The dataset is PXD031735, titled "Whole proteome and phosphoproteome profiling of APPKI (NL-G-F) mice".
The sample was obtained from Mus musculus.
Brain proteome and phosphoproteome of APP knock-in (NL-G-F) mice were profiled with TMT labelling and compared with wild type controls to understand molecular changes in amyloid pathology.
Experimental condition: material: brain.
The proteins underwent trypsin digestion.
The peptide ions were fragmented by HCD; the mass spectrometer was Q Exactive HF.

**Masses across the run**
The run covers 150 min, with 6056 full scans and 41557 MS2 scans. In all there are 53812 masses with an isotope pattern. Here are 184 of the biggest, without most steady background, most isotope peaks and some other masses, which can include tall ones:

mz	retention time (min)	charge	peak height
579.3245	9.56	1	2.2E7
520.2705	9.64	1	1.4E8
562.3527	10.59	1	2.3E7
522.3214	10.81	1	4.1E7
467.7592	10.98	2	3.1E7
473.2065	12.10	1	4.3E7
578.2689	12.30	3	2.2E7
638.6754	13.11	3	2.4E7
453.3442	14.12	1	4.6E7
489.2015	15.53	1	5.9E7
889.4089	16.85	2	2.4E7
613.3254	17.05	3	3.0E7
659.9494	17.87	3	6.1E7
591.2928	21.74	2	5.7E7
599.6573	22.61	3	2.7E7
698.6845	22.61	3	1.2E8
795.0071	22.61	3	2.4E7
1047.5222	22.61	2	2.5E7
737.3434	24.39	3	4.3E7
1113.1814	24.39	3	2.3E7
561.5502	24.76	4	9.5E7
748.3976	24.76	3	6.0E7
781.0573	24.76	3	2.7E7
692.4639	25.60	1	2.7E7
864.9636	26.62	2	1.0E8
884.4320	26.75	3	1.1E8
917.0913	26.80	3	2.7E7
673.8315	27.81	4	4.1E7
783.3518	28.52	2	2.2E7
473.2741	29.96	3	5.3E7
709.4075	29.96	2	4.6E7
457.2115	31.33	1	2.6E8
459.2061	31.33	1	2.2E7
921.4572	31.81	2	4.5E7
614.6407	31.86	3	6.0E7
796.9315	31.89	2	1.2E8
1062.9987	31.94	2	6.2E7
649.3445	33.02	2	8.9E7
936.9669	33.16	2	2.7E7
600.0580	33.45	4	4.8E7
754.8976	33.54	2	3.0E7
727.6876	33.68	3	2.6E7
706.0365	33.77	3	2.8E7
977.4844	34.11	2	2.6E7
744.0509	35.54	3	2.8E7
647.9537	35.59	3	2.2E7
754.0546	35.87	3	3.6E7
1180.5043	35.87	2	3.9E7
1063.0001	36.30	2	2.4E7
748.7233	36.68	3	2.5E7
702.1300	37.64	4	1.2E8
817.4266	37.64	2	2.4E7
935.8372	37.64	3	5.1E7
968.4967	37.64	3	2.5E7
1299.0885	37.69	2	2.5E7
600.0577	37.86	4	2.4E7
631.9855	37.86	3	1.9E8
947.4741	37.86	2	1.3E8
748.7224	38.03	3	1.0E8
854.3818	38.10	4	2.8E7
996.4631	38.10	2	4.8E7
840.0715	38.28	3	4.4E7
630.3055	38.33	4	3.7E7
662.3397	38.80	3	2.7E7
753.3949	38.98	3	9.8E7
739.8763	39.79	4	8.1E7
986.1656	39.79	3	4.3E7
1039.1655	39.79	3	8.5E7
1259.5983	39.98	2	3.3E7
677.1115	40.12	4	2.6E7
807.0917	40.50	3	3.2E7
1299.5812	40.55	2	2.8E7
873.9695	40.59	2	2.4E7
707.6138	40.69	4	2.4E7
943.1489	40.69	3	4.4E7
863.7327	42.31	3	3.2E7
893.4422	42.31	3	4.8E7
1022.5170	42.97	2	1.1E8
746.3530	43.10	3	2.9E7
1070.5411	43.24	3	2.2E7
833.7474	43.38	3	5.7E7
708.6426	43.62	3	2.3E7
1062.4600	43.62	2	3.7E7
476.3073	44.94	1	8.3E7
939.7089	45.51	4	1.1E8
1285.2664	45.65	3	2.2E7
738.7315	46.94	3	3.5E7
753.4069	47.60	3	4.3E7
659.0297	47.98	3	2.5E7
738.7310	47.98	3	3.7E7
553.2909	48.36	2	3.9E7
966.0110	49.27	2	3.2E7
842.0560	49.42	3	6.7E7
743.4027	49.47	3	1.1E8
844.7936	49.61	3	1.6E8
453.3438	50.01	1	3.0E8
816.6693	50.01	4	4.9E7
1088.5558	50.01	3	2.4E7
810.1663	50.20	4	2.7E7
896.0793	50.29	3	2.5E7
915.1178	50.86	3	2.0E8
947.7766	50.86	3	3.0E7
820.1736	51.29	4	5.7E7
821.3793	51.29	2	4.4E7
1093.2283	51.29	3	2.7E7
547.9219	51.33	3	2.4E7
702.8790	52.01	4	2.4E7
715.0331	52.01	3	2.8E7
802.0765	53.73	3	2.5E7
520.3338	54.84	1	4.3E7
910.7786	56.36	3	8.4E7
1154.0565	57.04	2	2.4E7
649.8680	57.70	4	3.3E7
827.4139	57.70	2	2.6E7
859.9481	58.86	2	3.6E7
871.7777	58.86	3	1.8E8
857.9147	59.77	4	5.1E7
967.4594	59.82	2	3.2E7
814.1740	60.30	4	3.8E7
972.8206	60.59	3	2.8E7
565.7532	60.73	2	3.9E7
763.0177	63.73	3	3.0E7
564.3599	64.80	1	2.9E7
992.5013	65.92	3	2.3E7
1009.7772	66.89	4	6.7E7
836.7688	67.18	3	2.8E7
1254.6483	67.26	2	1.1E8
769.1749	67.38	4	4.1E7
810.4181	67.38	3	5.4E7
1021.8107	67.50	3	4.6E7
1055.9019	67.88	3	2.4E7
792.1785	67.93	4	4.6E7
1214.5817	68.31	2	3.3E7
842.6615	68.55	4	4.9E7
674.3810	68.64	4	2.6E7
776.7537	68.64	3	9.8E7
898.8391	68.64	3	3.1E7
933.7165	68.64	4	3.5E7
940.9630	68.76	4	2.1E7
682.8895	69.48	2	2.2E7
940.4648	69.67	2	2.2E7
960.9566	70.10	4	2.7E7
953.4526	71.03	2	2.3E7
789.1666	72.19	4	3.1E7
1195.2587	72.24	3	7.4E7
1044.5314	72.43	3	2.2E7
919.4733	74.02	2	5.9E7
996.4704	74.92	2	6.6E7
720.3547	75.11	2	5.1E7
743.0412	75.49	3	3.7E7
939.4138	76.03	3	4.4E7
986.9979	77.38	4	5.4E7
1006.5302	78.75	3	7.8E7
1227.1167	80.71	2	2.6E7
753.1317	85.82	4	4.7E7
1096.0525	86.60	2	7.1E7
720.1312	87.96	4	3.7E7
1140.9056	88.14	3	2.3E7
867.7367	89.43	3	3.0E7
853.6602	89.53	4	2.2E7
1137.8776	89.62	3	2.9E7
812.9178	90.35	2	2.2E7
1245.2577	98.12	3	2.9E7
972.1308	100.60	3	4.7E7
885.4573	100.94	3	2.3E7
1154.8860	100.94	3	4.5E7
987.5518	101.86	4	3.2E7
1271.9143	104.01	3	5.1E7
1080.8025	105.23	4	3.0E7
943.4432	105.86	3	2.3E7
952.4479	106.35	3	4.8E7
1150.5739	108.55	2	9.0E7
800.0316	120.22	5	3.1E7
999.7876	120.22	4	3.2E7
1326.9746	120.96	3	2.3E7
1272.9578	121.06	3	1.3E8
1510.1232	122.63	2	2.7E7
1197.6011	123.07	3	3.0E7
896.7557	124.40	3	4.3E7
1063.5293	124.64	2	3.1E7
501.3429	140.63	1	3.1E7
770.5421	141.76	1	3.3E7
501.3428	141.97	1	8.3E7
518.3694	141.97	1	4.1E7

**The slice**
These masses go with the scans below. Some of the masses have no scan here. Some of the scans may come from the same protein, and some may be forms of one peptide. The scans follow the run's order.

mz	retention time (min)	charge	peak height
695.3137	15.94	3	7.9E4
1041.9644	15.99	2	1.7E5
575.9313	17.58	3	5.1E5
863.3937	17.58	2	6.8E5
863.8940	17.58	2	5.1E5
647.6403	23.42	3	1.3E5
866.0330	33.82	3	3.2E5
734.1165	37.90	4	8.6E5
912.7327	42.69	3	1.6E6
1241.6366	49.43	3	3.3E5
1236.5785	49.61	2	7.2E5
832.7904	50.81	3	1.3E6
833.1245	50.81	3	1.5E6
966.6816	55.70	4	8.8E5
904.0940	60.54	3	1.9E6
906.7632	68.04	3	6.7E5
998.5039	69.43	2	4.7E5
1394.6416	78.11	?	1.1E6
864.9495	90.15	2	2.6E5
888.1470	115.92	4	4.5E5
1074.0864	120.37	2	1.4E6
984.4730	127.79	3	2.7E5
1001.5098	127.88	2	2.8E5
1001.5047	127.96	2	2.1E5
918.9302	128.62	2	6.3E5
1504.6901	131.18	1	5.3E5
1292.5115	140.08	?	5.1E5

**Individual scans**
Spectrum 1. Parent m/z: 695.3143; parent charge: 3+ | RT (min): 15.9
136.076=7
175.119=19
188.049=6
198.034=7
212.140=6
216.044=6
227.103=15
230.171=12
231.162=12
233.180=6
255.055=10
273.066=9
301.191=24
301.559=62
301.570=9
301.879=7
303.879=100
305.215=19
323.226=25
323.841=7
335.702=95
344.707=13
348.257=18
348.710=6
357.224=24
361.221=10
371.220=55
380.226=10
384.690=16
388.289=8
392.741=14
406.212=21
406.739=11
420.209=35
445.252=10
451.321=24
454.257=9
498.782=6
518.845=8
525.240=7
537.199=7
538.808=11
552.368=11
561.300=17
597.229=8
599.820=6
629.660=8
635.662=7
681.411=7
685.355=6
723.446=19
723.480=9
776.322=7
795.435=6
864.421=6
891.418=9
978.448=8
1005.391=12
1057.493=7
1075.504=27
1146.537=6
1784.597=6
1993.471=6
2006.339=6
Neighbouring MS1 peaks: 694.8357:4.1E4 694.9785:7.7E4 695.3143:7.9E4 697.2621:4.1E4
Peptide call: (+304.21)-RAS(+79.97)S(+79.97)AAPSGSGEAESVR at M+1 (0.99)
Labelled peaks:
y1: 175.119
b1 2+: 231.162
b3-H3PO4 2+: 301.191
tag ion: 305.215
y3: 361.221
b4-H3PO4 2+: 384.690
b5-H3PO4 2+: 420.209
y5: 561.300
y9: 891.418
y10: 978.448
y11-H2O: 1057.493
y11: 1075.504
y12: 1146.537

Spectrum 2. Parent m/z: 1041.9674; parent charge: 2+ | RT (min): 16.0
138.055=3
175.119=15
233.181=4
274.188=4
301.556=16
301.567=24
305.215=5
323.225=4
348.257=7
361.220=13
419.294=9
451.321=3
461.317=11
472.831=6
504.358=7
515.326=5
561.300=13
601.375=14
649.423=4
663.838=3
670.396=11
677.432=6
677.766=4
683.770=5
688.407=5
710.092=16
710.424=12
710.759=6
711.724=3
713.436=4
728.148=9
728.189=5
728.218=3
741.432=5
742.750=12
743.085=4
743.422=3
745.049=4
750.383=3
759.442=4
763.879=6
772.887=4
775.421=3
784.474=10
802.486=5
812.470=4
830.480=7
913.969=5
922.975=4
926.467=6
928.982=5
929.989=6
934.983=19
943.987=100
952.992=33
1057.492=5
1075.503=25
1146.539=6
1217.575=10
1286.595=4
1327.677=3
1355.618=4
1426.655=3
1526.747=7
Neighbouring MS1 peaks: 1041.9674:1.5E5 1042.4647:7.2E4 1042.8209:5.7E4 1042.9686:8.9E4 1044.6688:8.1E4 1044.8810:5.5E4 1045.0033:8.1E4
Peptide call: (+304.21)-RAS(+79.97)SAAPSGS(+79.97)GEAESVR (0.40); else (+304.21)-RAS(+79.97)SAAPS(+79.97)GSGEAESVR (0.40); else (+304.21)-RAS(+79.97)S(+79.97)AAPSGSGEAESVR (0.15)
The peaks do not settle the modification site.
Labelled peaks (first sequence):
y1: 175.119
y2: 274.188
tag ion: 305.215
y3: 361.220
b1: 461.317
a2: 504.358
b2-NH3: 515.326
y5: 561.300
b3-H3PO4: 601.375
b4-H3PO4: 688.407
b5-H3PO4: 759.442
b6-H3PO4: 830.480
y11-H3PO4: 1057.492
y14-H3PO4: 1286.595

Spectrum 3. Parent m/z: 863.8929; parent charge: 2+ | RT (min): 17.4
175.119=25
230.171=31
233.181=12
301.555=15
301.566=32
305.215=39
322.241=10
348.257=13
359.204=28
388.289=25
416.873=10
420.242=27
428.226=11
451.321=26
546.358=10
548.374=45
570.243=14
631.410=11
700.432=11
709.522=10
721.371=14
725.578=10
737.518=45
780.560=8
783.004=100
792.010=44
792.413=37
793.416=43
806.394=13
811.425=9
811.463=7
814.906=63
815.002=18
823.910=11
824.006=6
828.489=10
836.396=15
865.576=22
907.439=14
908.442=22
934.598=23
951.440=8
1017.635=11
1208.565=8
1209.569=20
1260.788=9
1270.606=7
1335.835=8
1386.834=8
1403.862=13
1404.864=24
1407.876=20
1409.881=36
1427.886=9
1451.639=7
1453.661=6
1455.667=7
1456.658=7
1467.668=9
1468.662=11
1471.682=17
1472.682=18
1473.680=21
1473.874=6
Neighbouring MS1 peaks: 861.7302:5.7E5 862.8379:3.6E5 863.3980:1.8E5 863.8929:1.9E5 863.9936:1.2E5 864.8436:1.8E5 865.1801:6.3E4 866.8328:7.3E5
Peptide call: (+304.21)-DSVDDNHLS(+79.97)PSR at M+1 (0.98)
Labelled peaks:
y1: 175.119
tag ion: 305.215
y3: 359.204
b1: 420.242
y4-H3PO4: 428.226
b4: 721.371
y7-H3PO4: 792.413
y7-H3PO4 13C: 793.416
b5: 836.396
y8-H3PO4: 907.439
y8-H3PO4 13C: 908.442
y11-H3PO4: 1208.565
y11-H3PO4 13C: 1209.569

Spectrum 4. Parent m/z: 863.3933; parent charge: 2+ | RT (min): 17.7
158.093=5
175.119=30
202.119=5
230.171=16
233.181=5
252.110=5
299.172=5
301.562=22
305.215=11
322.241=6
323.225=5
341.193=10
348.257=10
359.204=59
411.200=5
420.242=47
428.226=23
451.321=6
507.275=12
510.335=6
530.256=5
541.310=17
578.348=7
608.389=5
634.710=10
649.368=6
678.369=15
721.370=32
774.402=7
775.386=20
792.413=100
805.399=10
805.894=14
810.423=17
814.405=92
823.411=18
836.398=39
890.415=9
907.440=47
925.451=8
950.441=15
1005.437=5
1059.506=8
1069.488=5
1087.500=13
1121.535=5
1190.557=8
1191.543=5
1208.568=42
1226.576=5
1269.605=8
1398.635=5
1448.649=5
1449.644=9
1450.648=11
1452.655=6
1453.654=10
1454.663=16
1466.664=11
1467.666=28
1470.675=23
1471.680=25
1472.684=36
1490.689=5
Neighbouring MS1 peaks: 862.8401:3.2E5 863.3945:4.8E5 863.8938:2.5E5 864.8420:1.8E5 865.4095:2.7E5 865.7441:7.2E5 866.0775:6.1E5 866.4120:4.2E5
Peptide call: (+304.21)-DSVDDNHLS(+79.97)PSR (0.99)
Labelled peaks:
y1-NH3: 158.093
y1: 175.119
int. NH: 252.110
tag ion: 305.215
y3-H2O: 341.193
y3: 359.204
b1: 420.242
y4-H3PO4: 428.226
b2: 507.275
y5-H3PO4: 541.310
a3: 578.348
y6-H3PO4: 678.369
b4: 721.370
y7-H3PO4: 792.413
precursor-H3PO4 2+: 814.405
b5: 836.398
y8-H3PO4: 907.440
b6: 950.441
a7: 1059.506
b7-H2O: 1069.488
b7: 1087.500
y10-H3PO4: 1121.535
y11-H3PO4: 1208.568
b9-H3PO4: 1269.605

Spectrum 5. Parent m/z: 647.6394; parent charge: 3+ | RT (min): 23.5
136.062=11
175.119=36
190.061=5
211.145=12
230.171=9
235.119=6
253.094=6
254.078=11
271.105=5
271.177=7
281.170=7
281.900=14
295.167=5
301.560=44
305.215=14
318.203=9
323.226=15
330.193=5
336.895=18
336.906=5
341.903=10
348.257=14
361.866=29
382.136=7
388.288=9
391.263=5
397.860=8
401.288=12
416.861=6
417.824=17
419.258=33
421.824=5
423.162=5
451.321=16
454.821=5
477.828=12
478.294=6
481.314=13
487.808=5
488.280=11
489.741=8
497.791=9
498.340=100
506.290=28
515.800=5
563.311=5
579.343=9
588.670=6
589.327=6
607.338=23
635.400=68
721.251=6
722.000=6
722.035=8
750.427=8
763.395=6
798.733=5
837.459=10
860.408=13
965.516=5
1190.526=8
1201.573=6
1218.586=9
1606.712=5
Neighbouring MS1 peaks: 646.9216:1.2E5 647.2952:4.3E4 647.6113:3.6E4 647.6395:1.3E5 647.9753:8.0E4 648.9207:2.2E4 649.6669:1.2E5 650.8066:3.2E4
Peptide call: (+304.21)-NSTSS(+79.97)DQSDHPLLR (0.65); else (+304.21)-NSTS(+79.97)SDQSDHPLLR (0.30)
The peaks do not settle the modification site.
Labelled peaks (first sequence):
y1: 175.119
int. PL: 211.145
int. HP: 235.119
int. DH: 253.094
y2-NH3: 271.177
tag ion: 305.215
y5 2+: 318.203
a1: 391.263
y3: 401.288
b1: 419.258
a2: 478.294
y4-NH3: 481.314
b2-H2O: 488.280
y4: 498.340
b2: 506.290
a3: 579.343
b3-H2O: 589.327
b3: 607.338
y5: 635.400
y6: 750.427
b5-H3PO4: 763.395
y7: 837.459
y8: 965.516

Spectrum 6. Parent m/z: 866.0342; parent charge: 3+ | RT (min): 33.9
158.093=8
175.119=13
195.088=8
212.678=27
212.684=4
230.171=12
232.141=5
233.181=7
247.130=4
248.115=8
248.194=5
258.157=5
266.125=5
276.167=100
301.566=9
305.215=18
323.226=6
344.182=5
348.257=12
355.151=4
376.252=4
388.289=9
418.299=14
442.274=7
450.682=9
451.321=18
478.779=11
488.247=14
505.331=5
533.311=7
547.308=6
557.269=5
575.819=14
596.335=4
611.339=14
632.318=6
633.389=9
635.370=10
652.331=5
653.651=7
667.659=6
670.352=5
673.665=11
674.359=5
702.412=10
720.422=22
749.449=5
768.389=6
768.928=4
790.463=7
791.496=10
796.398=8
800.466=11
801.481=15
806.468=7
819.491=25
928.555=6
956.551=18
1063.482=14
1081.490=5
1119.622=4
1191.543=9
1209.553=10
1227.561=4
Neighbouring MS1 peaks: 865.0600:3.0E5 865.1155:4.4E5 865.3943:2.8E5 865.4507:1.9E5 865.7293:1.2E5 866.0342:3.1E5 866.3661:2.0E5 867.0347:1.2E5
Peptide call: (+304.21)-LSQSVHHGASS(+79.97)EGS(+79.97)LS(+79.97)PDTR (0.60); else (+304.21)-LSQSVHHGAS(+79.97)SEGS(+79.97)LS(+79.97)PDTR (0.30); else (+304.21)-LSQSVHHGAS(+79.97)S(+79.97)EGSLS(+79.97)PDTR (0.10)
The peaks do not settle the modification site.
Labelled peaks (first sequence):
y1-NH3: 158.093
y1: 175.119
int. HG: 195.088
y2-H2O: 258.157
int. HGA: 266.125
y2: 276.167
tag ion: 305.215
b1: 418.299
b6 2+: 478.779
y4: 488.247
b2: 505.331
b7 2+: 547.308
y5-H3PO4: 557.269
b8 2+: 575.819
b9 2+: 611.339
b3: 633.389
y6-H3PO4: 670.352
b4-H2O: 702.412
b4: 720.422
a5: 791.496
b5-H2O: 801.481
b5: 819.491
a6: 928.555
b6: 956.551

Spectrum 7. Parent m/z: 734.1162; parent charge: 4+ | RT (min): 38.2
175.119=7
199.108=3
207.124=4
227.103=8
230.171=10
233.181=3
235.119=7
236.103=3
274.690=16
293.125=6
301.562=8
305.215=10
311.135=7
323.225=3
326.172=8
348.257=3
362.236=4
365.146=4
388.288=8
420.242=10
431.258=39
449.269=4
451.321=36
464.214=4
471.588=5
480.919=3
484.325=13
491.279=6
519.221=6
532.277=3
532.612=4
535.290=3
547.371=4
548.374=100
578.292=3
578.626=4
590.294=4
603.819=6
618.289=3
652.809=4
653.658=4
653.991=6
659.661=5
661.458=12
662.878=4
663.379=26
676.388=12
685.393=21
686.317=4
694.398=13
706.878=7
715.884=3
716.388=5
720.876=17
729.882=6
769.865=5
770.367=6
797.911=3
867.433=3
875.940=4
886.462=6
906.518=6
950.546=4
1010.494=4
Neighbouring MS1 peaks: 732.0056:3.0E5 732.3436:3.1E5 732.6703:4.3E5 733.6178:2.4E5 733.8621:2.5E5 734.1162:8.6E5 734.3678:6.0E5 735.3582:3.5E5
Peptide call: (+304.21)-GS(+79.97)PEQQRHPHPGSS(+79.97)PEVLPK(+304.21) at M+1 (0.55); else (+304.21)-GS(+79.97)PEQQRHPHPGS(+79.97)SPEVLPK(+304.21) at M+1 (0.15)
The peaks do not settle the modification site.
Labelled peaks (first sequence):
int. PE-CO: 199.108
int. HP-CO: 207.124
int. PE: 227.103
int. HP: 235.119
y2 2+: 274.690
tag ion: 305.215
int. PEV: 326.172
b1: 362.236
b2-H3PO4: 431.258
y1: 451.321
b7-H3PO4 2+: 535.290
y2: 548.374
b8-H3PO4 2+: 603.819
b8 2+: 652.809
y3: 661.458
b10-H3PO4 2+: 720.876
b10 2+: 769.865
b10 2+ 13C: 770.367
b12-H3PO4 2+: 797.911

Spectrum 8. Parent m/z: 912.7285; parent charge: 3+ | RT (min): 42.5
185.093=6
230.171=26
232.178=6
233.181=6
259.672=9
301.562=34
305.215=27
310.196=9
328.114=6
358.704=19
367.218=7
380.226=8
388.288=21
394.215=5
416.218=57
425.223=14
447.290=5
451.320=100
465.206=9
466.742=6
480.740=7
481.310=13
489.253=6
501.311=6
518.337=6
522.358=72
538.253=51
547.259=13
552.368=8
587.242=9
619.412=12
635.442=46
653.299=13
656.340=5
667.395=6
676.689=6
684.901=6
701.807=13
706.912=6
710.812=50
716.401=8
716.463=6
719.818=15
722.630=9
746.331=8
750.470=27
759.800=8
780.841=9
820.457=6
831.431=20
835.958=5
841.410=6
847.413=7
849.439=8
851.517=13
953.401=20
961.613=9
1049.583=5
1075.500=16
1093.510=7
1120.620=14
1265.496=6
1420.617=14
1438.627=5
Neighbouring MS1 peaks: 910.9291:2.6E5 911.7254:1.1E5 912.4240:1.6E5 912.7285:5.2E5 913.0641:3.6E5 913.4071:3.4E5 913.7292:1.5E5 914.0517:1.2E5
Peptide call: (+304.21)-GRES(+79.97)DEDTEDAS(+79.97)ETDLAK(+304.21) (0.95)
Labelled peaks:
b2 2+: 259.672
tag ion: 305.215
b4-H3PO4 2+: 358.704
b5-H3PO4 2+: 416.218
y1: 451.320
b5 2+: 465.206
b6-H3PO4 2+: 480.740
b2-NH3: 501.311
b2: 518.337
y2: 522.358
b7-H3PO4 2+: 538.253
b7 2+: 587.242
y3: 635.442
b9-H3PO4 2+: 653.299
b10-H3PO4 2+: 710.812
b4-H3PO4: 716.401
b11-H3PO4 2+: 746.331
y4: 750.470
b10 2+: 759.800
b5-H3PO4: 831.431
y5: 851.517
y14-NH3 2+: 953.401
y7-H3PO4: 1049.583
b7-H3PO4: 1075.500
y8-H3PO4: 1120.620
b10-H3PO4: 1420.617

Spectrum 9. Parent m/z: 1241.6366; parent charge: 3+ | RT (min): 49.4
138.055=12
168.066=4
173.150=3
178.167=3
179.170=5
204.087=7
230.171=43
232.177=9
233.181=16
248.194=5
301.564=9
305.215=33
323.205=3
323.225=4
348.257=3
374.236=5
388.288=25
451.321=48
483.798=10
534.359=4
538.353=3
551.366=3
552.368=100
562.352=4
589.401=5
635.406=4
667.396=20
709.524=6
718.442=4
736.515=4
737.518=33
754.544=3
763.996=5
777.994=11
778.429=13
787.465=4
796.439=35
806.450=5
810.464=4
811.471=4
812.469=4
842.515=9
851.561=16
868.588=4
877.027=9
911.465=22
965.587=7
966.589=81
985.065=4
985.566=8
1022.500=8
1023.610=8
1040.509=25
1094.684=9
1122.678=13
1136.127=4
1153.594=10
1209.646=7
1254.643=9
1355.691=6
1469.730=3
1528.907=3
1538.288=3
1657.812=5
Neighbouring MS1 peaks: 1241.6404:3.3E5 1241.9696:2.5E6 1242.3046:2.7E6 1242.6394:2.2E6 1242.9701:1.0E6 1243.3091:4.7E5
Peptide call: unidentified

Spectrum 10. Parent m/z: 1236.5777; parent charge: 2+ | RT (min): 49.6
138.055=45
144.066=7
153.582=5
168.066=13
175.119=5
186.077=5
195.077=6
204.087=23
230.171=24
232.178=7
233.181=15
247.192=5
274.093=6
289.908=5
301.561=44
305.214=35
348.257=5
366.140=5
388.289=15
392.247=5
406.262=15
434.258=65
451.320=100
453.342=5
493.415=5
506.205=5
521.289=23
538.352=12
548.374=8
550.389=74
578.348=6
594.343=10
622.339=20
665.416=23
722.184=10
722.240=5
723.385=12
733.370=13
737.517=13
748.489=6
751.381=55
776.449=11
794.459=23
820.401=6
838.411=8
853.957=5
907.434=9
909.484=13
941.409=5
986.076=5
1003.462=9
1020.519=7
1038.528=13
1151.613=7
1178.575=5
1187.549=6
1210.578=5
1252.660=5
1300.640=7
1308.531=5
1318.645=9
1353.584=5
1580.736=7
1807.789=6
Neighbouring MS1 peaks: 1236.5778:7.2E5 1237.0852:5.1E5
Peptide call: (+304.21)-ESTESS(+79.97)NTTIEDEDVK(+304.21) (0.80); else (+304.21)-ESTESSNT(+79.97)TIEDEDVK(+304.21) (0.15)
The peaks do not settle the modification site.
Labelled peaks (first sequence):
tag ion: 305.214
a1: 406.262
b1: 434.258
y1: 451.320
b2: 521.289
y2: 550.389
a3: 594.343
b3: 622.339
y3: 665.416
a4: 723.385
b4-H2O: 733.370
b4: 751.381
y4-H2O: 776.449
y4: 794.459
b5-H2O: 820.401
b5: 838.411
b6-H3PO4: 907.434
y5: 909.484
y6-H2O: 1020.519
y6: 1038.528
y7: 1151.613
y8: 1252.660
b12-H3PO4: 1580.736

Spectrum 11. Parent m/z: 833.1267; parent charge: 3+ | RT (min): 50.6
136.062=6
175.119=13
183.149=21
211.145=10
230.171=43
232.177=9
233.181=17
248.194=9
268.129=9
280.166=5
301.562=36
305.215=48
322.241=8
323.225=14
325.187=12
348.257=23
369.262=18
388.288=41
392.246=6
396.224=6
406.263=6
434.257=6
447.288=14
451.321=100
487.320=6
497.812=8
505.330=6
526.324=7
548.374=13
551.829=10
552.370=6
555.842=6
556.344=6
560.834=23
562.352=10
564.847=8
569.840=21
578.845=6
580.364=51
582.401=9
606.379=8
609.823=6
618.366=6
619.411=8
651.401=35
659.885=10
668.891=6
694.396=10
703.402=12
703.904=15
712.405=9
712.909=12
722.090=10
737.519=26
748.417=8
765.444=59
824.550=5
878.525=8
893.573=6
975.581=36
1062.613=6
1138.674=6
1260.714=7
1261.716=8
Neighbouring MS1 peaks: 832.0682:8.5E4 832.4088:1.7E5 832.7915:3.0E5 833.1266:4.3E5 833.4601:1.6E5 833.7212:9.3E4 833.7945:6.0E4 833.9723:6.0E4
Peptide call: (+304.21)-K(+304.21)SS(+79.97)TGSPTSPINAEK(+304.21) at M+1 (0.95)
Labelled peaks:
int. PI-CO: 183.149
int. PI: 211.145
tag ion: 305.215
int. PIN: 325.187
b1 2+: 369.262
int. PINA: 396.224
b3-H3PO4 2+: 447.288
y1: 451.321
b4-H3PO4 2+: 497.812
b5-H3PO4 2+: 526.324
y2-H2O: 562.352
b6-H3PO4 2+: 569.840
y2: 580.364
b6-H2O 2+: 609.823
b7-H3PO4 2+: 618.366
y3: 651.401
b8-H3PO4 2+: 668.891
b9-H3PO4 2+: 712.405
b9-H3PO4 2+ 13C: 712.909
b1: 737.519
y4-NH3: 748.417
y4: 765.444
b2: 824.550
y5: 878.525
b3-H3PO4: 893.573
y6: 975.581
y7: 1062.613
b6-H3PO4: 1138.674
y9: 1260.714
y9 13C: 1261.716

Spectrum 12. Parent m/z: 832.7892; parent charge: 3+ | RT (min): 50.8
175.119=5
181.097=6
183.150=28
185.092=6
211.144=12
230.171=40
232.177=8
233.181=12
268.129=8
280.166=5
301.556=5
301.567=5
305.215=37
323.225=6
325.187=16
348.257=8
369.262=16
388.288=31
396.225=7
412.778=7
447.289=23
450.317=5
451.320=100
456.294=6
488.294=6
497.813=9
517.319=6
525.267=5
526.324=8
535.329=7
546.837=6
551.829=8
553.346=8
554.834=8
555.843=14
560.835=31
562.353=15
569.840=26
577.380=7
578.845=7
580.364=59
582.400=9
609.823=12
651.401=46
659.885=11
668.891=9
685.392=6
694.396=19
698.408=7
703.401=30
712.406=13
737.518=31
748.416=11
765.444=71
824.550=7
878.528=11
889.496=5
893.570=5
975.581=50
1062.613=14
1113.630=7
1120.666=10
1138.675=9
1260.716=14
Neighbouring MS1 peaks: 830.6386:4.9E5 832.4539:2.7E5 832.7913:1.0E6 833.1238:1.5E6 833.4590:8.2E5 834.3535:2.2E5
Peptide call: (+304.21)-K(+304.21)SS(+79.97)TGSPTSPINAEK(+304.21) (0.80); else (+304.21)-K(+304.21)SST(+79.97)GSPTSPINAEK(+304.21) (0.10); else (+304.21)-K(+304.21)SSTGS(+79.97)PTSPINAEK(+304.21) (0.05)
The peaks do not settle the modification site.
Labelled peaks (first sequence):
int. PI-CO: 183.150
int. SP: 185.092
int. PI: 211.144
tag ion: 305.215
int. PIN: 325.187
b1 2+: 369.262
int. PINA: 396.225
b2 2+: 412.778
b3-H3PO4 2+: 447.289
y1: 451.320
y6 2+: 488.294
b4-H3PO4 2+: 497.813
int. PINAE: 525.267
b5-H3PO4 2+: 526.324
y2-H2O: 562.353
b6-H3PO4 2+: 569.840
y2: 580.364
b6-H2O 2+: 609.823
y3: 651.401
b8-H3PO4 2+: 668.891
b9-H3PO4 2+: 712.406
b1: 737.518
y4-NH3: 748.416
y4: 765.444
b2: 824.550
y5: 878.528
b3-H3PO4: 893.570
y6: 975.581
y7: 1062.613
b6-H3PO4: 1138.675
y9: 1260.716

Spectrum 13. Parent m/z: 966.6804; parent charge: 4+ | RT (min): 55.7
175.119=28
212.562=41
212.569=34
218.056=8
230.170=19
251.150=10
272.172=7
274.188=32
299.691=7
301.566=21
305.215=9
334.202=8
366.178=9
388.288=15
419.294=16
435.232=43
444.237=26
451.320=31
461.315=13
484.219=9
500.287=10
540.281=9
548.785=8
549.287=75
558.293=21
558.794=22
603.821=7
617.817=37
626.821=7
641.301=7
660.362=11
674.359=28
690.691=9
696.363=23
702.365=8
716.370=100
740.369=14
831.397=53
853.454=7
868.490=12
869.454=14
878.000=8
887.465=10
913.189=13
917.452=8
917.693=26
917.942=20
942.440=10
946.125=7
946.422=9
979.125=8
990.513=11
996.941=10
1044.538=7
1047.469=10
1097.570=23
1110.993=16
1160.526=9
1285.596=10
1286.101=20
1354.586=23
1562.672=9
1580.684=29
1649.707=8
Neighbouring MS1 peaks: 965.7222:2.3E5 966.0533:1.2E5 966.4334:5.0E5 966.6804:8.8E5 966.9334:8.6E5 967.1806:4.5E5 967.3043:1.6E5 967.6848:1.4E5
Peptide call: [+304.2071]-GGWHSLC[+58.0055]IQEVFPEDTGTYTC[+58.0055]EAWN[+0.9840]SAGEVR (0.25); else [+304.2071]-GGWHSLC[+58.0055]IQ[+0.9840]EVFPEDTGTYTC[+58.0055]EAWNSAGEVR (0.10); else [+304.2071]-GGWHSLC[+58.0055]IQEVFPEDTGTYTC[+58.0055]EAWNSAGEVR at M+1 (0.10)
The extra dalton could be deamidation or an isotope peak.
Labelled peaks (first sequence):
y1: 175.119
y2: 274.188
tag ion: 305.215
b18 2+: 1160.526

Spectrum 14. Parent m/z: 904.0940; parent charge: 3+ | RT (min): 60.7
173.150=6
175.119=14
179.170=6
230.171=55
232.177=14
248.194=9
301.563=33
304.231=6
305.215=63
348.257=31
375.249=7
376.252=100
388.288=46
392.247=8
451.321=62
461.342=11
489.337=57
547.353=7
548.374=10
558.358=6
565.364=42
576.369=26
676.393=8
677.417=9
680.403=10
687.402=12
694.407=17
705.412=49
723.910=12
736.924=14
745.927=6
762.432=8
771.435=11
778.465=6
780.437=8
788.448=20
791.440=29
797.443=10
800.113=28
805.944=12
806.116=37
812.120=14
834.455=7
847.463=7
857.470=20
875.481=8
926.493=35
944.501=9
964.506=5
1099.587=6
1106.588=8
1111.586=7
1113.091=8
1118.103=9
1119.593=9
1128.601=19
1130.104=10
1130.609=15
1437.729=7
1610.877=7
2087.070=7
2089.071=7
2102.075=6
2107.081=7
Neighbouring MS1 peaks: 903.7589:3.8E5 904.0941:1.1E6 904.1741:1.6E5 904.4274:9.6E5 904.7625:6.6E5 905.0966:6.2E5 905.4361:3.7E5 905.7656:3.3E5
Peptide call: (+304.21)-ALSETS(+79.97)S(+79.97)NK(+304.21)S(+79.97)YENK(+304.21) (0.30); else (+304.21)-ALSET(+79.97)SS(+79.97)NK(+304.21)S(+79.97)YENK(+304.21) (0.30); else (+304.21)-ALSET(+79.97)S(+79.97)S(+79.97)NK(+304.21)SYENK(+304.21) (0.20); else (+304.21)-ALSET(+79.97)S(+79.97)SNK(+304.21)S(+79.97)YENK(+304.21) (0.15)
The peaks do not settle the modification site.
Labelled peaks (first sequence):
tag ion: 305.215
a1: 348.257
b1: 376.252
y1: 451.321
a2: 461.342
b2: 489.337
y2-H2O: 547.353
a3: 548.374
b3-H2O: 558.358
y2: 565.364
b3: 576.369
y3-H2O: 676.393
a4: 677.417
b4-H2O: 687.402
y3: 694.407
b4: 705.412
y7-H3PO4 2+: 736.924
b5-H2O: 788.448
y4: 857.470
b6-H3PO4: 875.481
y5-H3PO4: 926.493

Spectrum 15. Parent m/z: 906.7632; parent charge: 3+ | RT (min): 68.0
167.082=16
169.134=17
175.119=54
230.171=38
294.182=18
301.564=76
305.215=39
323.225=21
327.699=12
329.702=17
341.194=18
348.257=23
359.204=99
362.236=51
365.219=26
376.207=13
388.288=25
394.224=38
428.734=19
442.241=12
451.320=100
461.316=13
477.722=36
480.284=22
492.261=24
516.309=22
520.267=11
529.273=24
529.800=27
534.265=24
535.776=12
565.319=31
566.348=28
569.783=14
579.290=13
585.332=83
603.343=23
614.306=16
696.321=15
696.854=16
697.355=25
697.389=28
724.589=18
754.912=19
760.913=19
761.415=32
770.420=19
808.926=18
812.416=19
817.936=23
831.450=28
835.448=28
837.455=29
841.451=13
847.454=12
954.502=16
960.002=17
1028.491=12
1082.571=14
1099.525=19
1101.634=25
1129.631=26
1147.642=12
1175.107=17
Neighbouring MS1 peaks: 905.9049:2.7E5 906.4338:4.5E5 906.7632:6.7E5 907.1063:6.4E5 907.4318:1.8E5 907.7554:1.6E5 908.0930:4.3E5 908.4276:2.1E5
Peptide call: (+304.21)-GPGSPS(+79.97)VDSSSVVTVPRPST(+79.97)PSR at M+1 (0.40); else (+304.21)-GPGS(+79.97)PSVDSSSVVTVPRPST(+79.97)PSR at M+1 (0.15); else (+304.21)-GPGSPSVDS(+79.97)SSVVTVPRPST(+79.97)PSR at M+1 (0.05)
The peaks do not settle the modification site.
Labelled peaks (first sequence):
y1: 175.119
tag ion: 305.215
y3-H2O: 341.194
y3: 359.204
b1: 362.236
y4-H3PO4: 442.241
b3: 516.309
y5-H3PO4: 529.273
b4-H2O: 585.332
b4: 603.343

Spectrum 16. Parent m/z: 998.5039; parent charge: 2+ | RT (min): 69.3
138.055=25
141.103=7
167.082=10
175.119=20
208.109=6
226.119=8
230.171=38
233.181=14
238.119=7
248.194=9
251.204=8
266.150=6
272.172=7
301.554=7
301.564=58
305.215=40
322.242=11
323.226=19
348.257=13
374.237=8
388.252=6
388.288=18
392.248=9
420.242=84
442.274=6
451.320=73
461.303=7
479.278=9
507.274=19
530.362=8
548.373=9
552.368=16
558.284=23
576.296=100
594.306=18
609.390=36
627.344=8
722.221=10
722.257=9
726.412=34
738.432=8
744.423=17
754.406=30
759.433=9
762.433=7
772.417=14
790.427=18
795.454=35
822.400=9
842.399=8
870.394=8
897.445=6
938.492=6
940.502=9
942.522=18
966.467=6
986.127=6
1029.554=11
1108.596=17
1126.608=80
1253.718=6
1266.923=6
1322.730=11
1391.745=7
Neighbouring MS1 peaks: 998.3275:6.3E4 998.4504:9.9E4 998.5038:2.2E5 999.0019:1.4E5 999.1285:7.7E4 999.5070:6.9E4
Peptide call: (+304.21)-DSS(+79.97)PVPSFGEGTK(+304.21) (0.99)
Labelled peaks:
tag ion: 305.215
a1: 392.248
b1: 420.242
y1: 451.320
a2: 479.278
b2: 507.274
y2: 552.368
b3-H3PO4: 576.296
y3: 609.390
y4: 738.432
b5-H3PO4: 772.417
y5: 795.454
a5: 842.399
b5: 870.394
y6: 942.522
y7: 1029.554
y8-H2O: 1108.596
y8: 1126.608
y10: 1322.730
y11-H3PO4: 1391.745

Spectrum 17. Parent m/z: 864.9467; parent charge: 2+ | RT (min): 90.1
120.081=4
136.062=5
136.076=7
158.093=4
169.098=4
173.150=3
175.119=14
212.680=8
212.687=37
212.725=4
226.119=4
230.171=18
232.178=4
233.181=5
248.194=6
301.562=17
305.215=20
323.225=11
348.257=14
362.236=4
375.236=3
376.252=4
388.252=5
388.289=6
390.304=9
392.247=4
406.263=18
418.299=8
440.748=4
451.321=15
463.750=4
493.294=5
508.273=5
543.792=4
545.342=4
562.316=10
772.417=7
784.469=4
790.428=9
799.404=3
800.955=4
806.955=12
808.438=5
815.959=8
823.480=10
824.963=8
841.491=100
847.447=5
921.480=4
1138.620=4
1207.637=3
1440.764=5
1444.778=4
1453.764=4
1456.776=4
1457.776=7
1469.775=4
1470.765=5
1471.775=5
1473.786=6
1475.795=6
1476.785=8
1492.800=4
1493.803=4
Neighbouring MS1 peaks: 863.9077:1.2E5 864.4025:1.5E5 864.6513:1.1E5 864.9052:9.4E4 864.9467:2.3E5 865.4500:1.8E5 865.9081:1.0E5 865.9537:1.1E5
Peptide call: (+304.21)-TSS(+79.97)LDGPAAAVLSR (0.98)
Labelled peaks:
y1-NH3: 158.093
y1: 175.119
int. GPA: 226.119
tag ion: 305.215
y3: 375.236
b1: 406.263
b2: 493.294
y5: 545.342
b3-H3PO4: 562.316
y8: 784.469
b5-H3PO4: 790.428
precursor-H3PO4 2+: 815.959
y9-H2O: 823.480
y9: 841.491
b6-H3PO4: 847.447
y12-H3PO4: 1138.620

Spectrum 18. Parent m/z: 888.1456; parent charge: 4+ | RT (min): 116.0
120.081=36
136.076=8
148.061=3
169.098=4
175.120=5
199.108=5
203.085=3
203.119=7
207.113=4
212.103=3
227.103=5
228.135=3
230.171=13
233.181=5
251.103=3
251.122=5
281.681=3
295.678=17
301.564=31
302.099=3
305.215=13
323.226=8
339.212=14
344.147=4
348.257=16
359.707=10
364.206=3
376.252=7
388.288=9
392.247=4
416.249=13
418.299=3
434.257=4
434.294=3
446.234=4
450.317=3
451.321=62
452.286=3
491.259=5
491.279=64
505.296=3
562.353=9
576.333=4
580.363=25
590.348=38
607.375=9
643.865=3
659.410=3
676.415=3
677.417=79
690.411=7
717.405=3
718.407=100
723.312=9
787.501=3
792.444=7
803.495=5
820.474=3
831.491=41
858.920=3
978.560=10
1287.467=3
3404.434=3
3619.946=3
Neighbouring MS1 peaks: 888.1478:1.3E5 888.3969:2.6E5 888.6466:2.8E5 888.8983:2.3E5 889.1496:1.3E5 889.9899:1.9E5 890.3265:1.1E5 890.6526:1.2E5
Peptide call: (+304.21)-ADVQLFMADDAYSHHS(+79.97)GVDY(+79.97)ADPEK(+304.21) (0.25); else (+304.21)-ADVQLFMADDAYS(+79.97)HHSGVDY(+79.97)ADPEK(+304.21) (0.20); else (+304.21)-ADVQLFMADDAYS(+79.97)HHS(+79.97)GVDYADPEK(+304.21) (0.15); else (+304.21)-ADVQLFMADDAY(+79.97)SHHSGVDY(+79.97)ADPEK(+304.21) (0.10)
The peaks do not settle the modification site.
Labelled peaks (first sequence):
immonium F: 120.081
immonium Y: 136.076
int. PE-CO: 199.108
int. MA: 203.085
int. PE: 227.103
int. VQ: 228.135
int. YS: 251.103
y2-H2O 2+: 281.681
int. ADD: 302.099
tag ion: 305.215
y3 2+: 339.212
a1: 348.257
b1: 376.252
y1-NH3: 434.294
y1: 451.321
b2: 491.279
a3: 562.353
y2: 580.363
b3: 590.348
y3-H2O: 659.410
y3: 677.417
a4: 690.411
b4: 718.407
y4: 792.444
a5: 803.495
b5: 831.491
b6: 978.560

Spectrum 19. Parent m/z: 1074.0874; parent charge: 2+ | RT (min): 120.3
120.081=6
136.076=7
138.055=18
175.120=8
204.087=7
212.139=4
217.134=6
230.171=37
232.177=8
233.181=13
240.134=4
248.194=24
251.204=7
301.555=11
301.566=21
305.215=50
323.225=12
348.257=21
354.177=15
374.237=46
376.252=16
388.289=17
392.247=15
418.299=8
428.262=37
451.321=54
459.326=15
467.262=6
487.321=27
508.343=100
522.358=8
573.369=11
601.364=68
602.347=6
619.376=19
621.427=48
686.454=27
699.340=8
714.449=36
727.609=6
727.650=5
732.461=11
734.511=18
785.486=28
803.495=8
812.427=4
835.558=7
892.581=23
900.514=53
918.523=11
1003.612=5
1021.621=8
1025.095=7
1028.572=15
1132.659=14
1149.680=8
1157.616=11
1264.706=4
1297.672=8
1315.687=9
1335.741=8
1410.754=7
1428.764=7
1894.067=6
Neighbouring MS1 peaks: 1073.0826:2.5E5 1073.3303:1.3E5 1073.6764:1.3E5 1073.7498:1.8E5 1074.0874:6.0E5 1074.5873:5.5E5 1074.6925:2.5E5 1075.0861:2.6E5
Peptide call: (+304.21)-S(+79.97)LNIADQEGTLLGK(+304.21) (0.99)
Labelled peaks:
tag ion: 305.215
y1: 451.321
b2-H3PO4: 487.321
y2: 508.343
b3-H3PO4: 601.364
y3: 621.427
b3: 699.340
b4-H3PO4: 714.449
y4: 734.511
b5-H3PO4: 785.486
b4: 812.427
y5: 835.558
y6: 892.581
b6-H3PO4: 900.514
y7-H2O: 1003.612
y7: 1021.621
precursor-H3PO4 2+: 1025.095
b7-H3PO4: 1028.572
y8-NH3: 1132.659
y8: 1149.680
b8-H3PO4: 1157.616
y9: 1264.706
b10-H3PO4: 1315.687
y10: 1335.741
b11-H3PO4: 1428.764

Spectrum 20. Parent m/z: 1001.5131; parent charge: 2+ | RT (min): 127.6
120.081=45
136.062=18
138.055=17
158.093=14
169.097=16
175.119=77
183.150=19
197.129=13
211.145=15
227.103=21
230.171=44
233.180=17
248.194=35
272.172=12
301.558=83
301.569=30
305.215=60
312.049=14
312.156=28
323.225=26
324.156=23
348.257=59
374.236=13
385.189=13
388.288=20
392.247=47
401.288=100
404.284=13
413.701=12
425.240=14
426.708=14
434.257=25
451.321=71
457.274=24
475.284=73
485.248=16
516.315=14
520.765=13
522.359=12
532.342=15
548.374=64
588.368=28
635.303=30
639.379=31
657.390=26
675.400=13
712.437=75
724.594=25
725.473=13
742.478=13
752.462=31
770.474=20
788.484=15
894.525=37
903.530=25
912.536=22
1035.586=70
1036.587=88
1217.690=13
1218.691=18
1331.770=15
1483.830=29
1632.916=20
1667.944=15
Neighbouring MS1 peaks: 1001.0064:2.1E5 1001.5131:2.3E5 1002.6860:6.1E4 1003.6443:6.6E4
Peptide call: (+304.21)-ST(+79.97)LS(+79.97)LPPEPVDIIR at M+1 (0.75); else (+304.21)-S(+79.97)TLS(+79.97)LPPEPVDIIR at M+1 (0.25)
The peaks do not settle the modification site.
Labelled peaks (first sequence):
y1-NH3: 158.093
y1: 175.119
tag ion: 305.215
int. PVD: 312.156
int. PPE: 324.156
b1: 392.247
y3: 401.288
int. PVDI: 425.240
b2-H3PO4: 475.284
y4: 516.315
b3-H3PO4: 588.368
int. PPEPVD: 635.303
y6: 712.437
y9: 1035.586
y9 13C: 1036.587
y11-H3PO4: 1217.690
y11-H3PO4 13C: 1218.691

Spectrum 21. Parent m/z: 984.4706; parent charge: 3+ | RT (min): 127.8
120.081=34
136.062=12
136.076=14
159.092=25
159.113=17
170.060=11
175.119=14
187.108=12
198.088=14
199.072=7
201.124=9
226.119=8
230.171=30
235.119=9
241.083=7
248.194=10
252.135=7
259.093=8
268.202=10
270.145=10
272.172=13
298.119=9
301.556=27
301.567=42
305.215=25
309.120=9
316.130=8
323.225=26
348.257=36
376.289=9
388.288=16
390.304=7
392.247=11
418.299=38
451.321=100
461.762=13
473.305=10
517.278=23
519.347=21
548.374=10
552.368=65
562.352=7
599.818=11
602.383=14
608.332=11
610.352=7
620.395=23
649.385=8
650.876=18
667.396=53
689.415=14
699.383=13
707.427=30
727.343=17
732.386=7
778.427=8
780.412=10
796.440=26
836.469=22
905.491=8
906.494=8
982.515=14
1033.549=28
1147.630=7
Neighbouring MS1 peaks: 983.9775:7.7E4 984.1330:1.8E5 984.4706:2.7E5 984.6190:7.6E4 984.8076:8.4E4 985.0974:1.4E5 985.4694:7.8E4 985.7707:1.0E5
Peptide call: (+304.21)-LTTSES(+79.97)QIS(+79.97)ISVEEWEDTK(+304.21) at M+1 (0.55); else (+304.21)-LTTSES(+79.97)QISIS(+79.97)VEEWEDTK(+304.21) at M+1 (0.40)
The peaks do not settle the modification site.
Labelled peaks (first sequence):
immonium W: 159.092
int. SV-CO: 159.113
int. SV: 187.108
int. IS: 201.124
int. EE-H2O: 241.083
int. EE: 259.093
int. EW-H2O: 298.119
tag ion: 305.215
int. EW: 316.130
a1: 390.304
b1: 418.299
y1: 451.321
b2: 519.347
y2: 552.368
b3-H2O: 602.383
b3: 620.395
y3-H2O: 649.385
y3: 667.396
b4-H2O: 689.415
b4: 707.427
y4-H2O: 778.427
y4: 796.440
b5: 836.469
b6-H3PO4: 905.491
b6-H3PO4 13C: 906.494
y5: 982.515
b7-H3PO4: 1033.549

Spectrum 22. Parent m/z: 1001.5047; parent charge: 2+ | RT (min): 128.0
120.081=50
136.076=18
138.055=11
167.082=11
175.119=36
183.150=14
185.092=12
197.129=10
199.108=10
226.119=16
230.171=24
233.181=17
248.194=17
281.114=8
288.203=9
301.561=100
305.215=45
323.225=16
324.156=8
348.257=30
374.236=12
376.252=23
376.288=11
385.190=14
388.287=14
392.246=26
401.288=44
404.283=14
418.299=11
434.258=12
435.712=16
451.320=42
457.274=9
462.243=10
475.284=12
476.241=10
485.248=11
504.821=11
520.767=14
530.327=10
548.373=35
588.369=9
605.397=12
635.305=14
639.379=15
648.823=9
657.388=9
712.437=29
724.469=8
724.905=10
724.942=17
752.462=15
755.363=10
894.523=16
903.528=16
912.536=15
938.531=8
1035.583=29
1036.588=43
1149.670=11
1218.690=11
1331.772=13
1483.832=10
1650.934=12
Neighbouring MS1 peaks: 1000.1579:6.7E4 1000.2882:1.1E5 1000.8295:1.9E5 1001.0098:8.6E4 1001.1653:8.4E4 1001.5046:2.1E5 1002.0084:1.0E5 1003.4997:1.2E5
Peptide call: (+304.21)-ST(+79.97)LS(+79.97)LPPEPVDIIR at M+1 (0.80); else (+304.21)-S(+79.97)TLS(+79.97)LPPEPVDIIR at M+1 (0.15)
The peaks do not settle the modification site.
Labelled peaks (first sequence):
y1: 175.119
y2: 288.203
tag ion: 305.215
b1: 392.246
y3: 401.288
b2-H3PO4: 475.284
b3-H3PO4: 588.369
y6: 712.437
b4-H3PO4: 755.363
y8: 938.531
y9: 1035.583
y9 13C: 1036.588

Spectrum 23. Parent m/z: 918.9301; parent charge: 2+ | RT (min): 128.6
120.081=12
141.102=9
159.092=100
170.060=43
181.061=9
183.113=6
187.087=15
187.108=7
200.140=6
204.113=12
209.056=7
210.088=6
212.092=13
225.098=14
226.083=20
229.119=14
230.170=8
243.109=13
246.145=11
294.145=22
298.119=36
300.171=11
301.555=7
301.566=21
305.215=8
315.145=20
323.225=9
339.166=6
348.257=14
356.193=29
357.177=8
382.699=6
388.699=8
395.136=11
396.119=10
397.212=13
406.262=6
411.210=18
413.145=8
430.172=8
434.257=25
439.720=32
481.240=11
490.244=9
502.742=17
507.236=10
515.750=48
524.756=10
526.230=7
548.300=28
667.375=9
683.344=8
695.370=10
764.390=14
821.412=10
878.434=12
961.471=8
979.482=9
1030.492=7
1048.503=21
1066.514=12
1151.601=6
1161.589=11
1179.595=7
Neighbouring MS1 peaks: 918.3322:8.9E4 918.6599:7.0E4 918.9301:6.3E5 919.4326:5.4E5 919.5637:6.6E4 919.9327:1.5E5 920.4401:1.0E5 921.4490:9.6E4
Peptide call: (+304.21)-ENFS(+79.97)GGTSLWQNI (0.99)
Labelled peaks:
immonium F: 120.081
immonium W: 159.092
y2-NH3: 229.119
y2: 246.145
tag ion: 305.215
y3-H2O: 356.193
y3-NH3: 357.177
a1: 406.262
b1: 434.257
b2: 548.300
a3: 667.375
b3: 695.370
b4-H3PO4: 764.390
b5-H3PO4: 821.412
b6-H3PO4: 878.434
b7-H3PO4: 979.482
b8-H3PO4: 1066.514
b9-H3PO4: 1179.595

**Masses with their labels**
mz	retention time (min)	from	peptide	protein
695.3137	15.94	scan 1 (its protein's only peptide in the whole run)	(+304.21)-RAS(+79.97)S(+79.97)AAPSGSGEAESVR at M+1	Pank2 (rests on one peptide)
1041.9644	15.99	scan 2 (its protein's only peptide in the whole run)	(+304.21)-RAS(+79.97)SAAPSGS(+79.97)GEAESVR (site uncertain)	Pank2 (rests on one peptide)
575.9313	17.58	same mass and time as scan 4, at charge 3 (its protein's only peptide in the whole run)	(+304.21)-DSVDDNHLS(+79.97)PSR	Kcnb2 (rests on one peptide)
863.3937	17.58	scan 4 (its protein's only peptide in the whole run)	(+304.21)-DSVDDNHLS(+79.97)PSR	Kcnb2 (rests on one peptide)
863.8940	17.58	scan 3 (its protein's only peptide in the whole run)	(+304.21)-DSVDDNHLS(+79.97)PSR at M+1	Kcnb2 (rests on one peptide)
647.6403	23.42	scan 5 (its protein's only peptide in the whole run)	(+304.21)-NSTSS(+79.97)DQSDHPLLR (site uncertain)	Kcnt2 (rests on one peptide)
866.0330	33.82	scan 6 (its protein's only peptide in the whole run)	(+304.21)-LSQSVHHGASS(+79.97)EGS(+79.97)LS(+79.97)PDTR (site uncertain)	Wasf3 (rests on one peptide)
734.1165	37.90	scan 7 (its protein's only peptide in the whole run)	(+304.21)-GS(+79.97)PEQQRHPHPGSS(+79.97)PEVLPK(+304.21) at M+1 (uncertain)	Ccdc85a, if the peptide is right (rests on one peptide)
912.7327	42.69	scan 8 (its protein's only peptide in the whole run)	(+304.21)-GRES(+79.97)DEDTEDAS(+79.97)ETDLAK(+304.21)	Suds3 (rests on one peptide)
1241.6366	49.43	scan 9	not assigned	-
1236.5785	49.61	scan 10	(+304.21)-ESTESS(+79.97)NTTIEDEDVK(+304.21) (site uncertain)	Camk2d
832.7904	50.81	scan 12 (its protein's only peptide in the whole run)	(+304.21)-K(+304.21)SS(+79.97)TGSPTSPINAEK(+304.21) (site uncertain)	Mylk (rests on one peptide)
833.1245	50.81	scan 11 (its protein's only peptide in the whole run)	(+304.21)-K(+304.21)SS(+79.97)TGSPTSPINAEK(+304.21) at M+1	Mylk (rests on one peptide)
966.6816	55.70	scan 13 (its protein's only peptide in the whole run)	[+304.2071]-GGWHSLC[+58.0055]IQEVFPEDTGTYTC[+58.0055]EAWN[+0.9840]SAGEVR (only a guess)	Mylk, if the peptide is right (rests on one peptide)
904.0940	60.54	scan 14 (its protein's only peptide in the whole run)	(+304.21)-ALSETS(+79.97)S(+79.97)NK(+304.21)S(+79.97)YENK(+304.21) (site uncertain)	Kcnb2 (rests on one peptide)
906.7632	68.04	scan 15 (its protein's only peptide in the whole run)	(+304.21)-GPGSPS(+79.97)VDSSSVVTVPRPST(+79.97)PSR at M+1 (only a guess)	Fhip1b, if the peptide is right (rests on one peptide)
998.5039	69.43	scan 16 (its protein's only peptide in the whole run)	(+304.21)-DSS(+79.97)PVPSFGEGTK(+304.21)	Fam98c (rests on one peptide)
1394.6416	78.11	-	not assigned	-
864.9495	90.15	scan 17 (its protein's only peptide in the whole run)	(+304.21)-TSS(+79.97)LDGPAAAVLSR	Arhgap22 (rests on one peptide)
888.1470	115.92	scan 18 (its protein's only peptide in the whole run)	(+304.21)-ADVQLFMADDAYSHHS(+79.97)GVDY(+79.97)ADPEK(+304.21) (only a guess)	Cav2, if the peptide is right (rests on one peptide)
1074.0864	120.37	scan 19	(+304.21)-S(+79.97)LNIADQEGTLLGK(+304.21)	Sugp2
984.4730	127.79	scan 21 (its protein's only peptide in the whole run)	(+304.21)-LTTSES(+79.97)QIS(+79.97)ISVEEWEDTK(+304.21) at M+1 (site uncertain)	Kcnt2 (rests on one peptide)
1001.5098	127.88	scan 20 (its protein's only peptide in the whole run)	(+304.21)-ST(+79.97)LS(+79.97)LPPEPVDIIR at M+1 (site uncertain)	Kcnb2 (rests on one peptide)
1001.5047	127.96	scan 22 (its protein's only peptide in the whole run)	(+304.21)-ST(+79.97)LS(+79.97)LPPEPVDIIR at M+1 (site uncertain)	Kcnb2 (rests on one peptide)
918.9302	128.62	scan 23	(+304.21)-ENFS(+79.97)GGTSLWQNI	Camk2d
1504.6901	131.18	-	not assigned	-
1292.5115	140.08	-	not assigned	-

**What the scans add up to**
- Scans 3, 4, 14, 20 and 22: 3 peptides of Potassium voltage-gated channel subfamily B member 2 (Kcnb2, A6H8H5). These scans cover residues 16-29, 480-491 and 498-511 of its 907 residues.
- Scans 5 and 21: 2 peptides of Potassium channel subfamily T member 2 (Kcnt2, D3Z649). These scans cover residues 966-984 and 998-1011 of its 1135 residues.
- Scans 10 and 23: 2 peptides of Calcium/calmodulin-dependent protein kinase type II subunit delta (Camk2d, Q6PHZ2). These scans cover residues 329-344 and 487-499 of its 499 residues.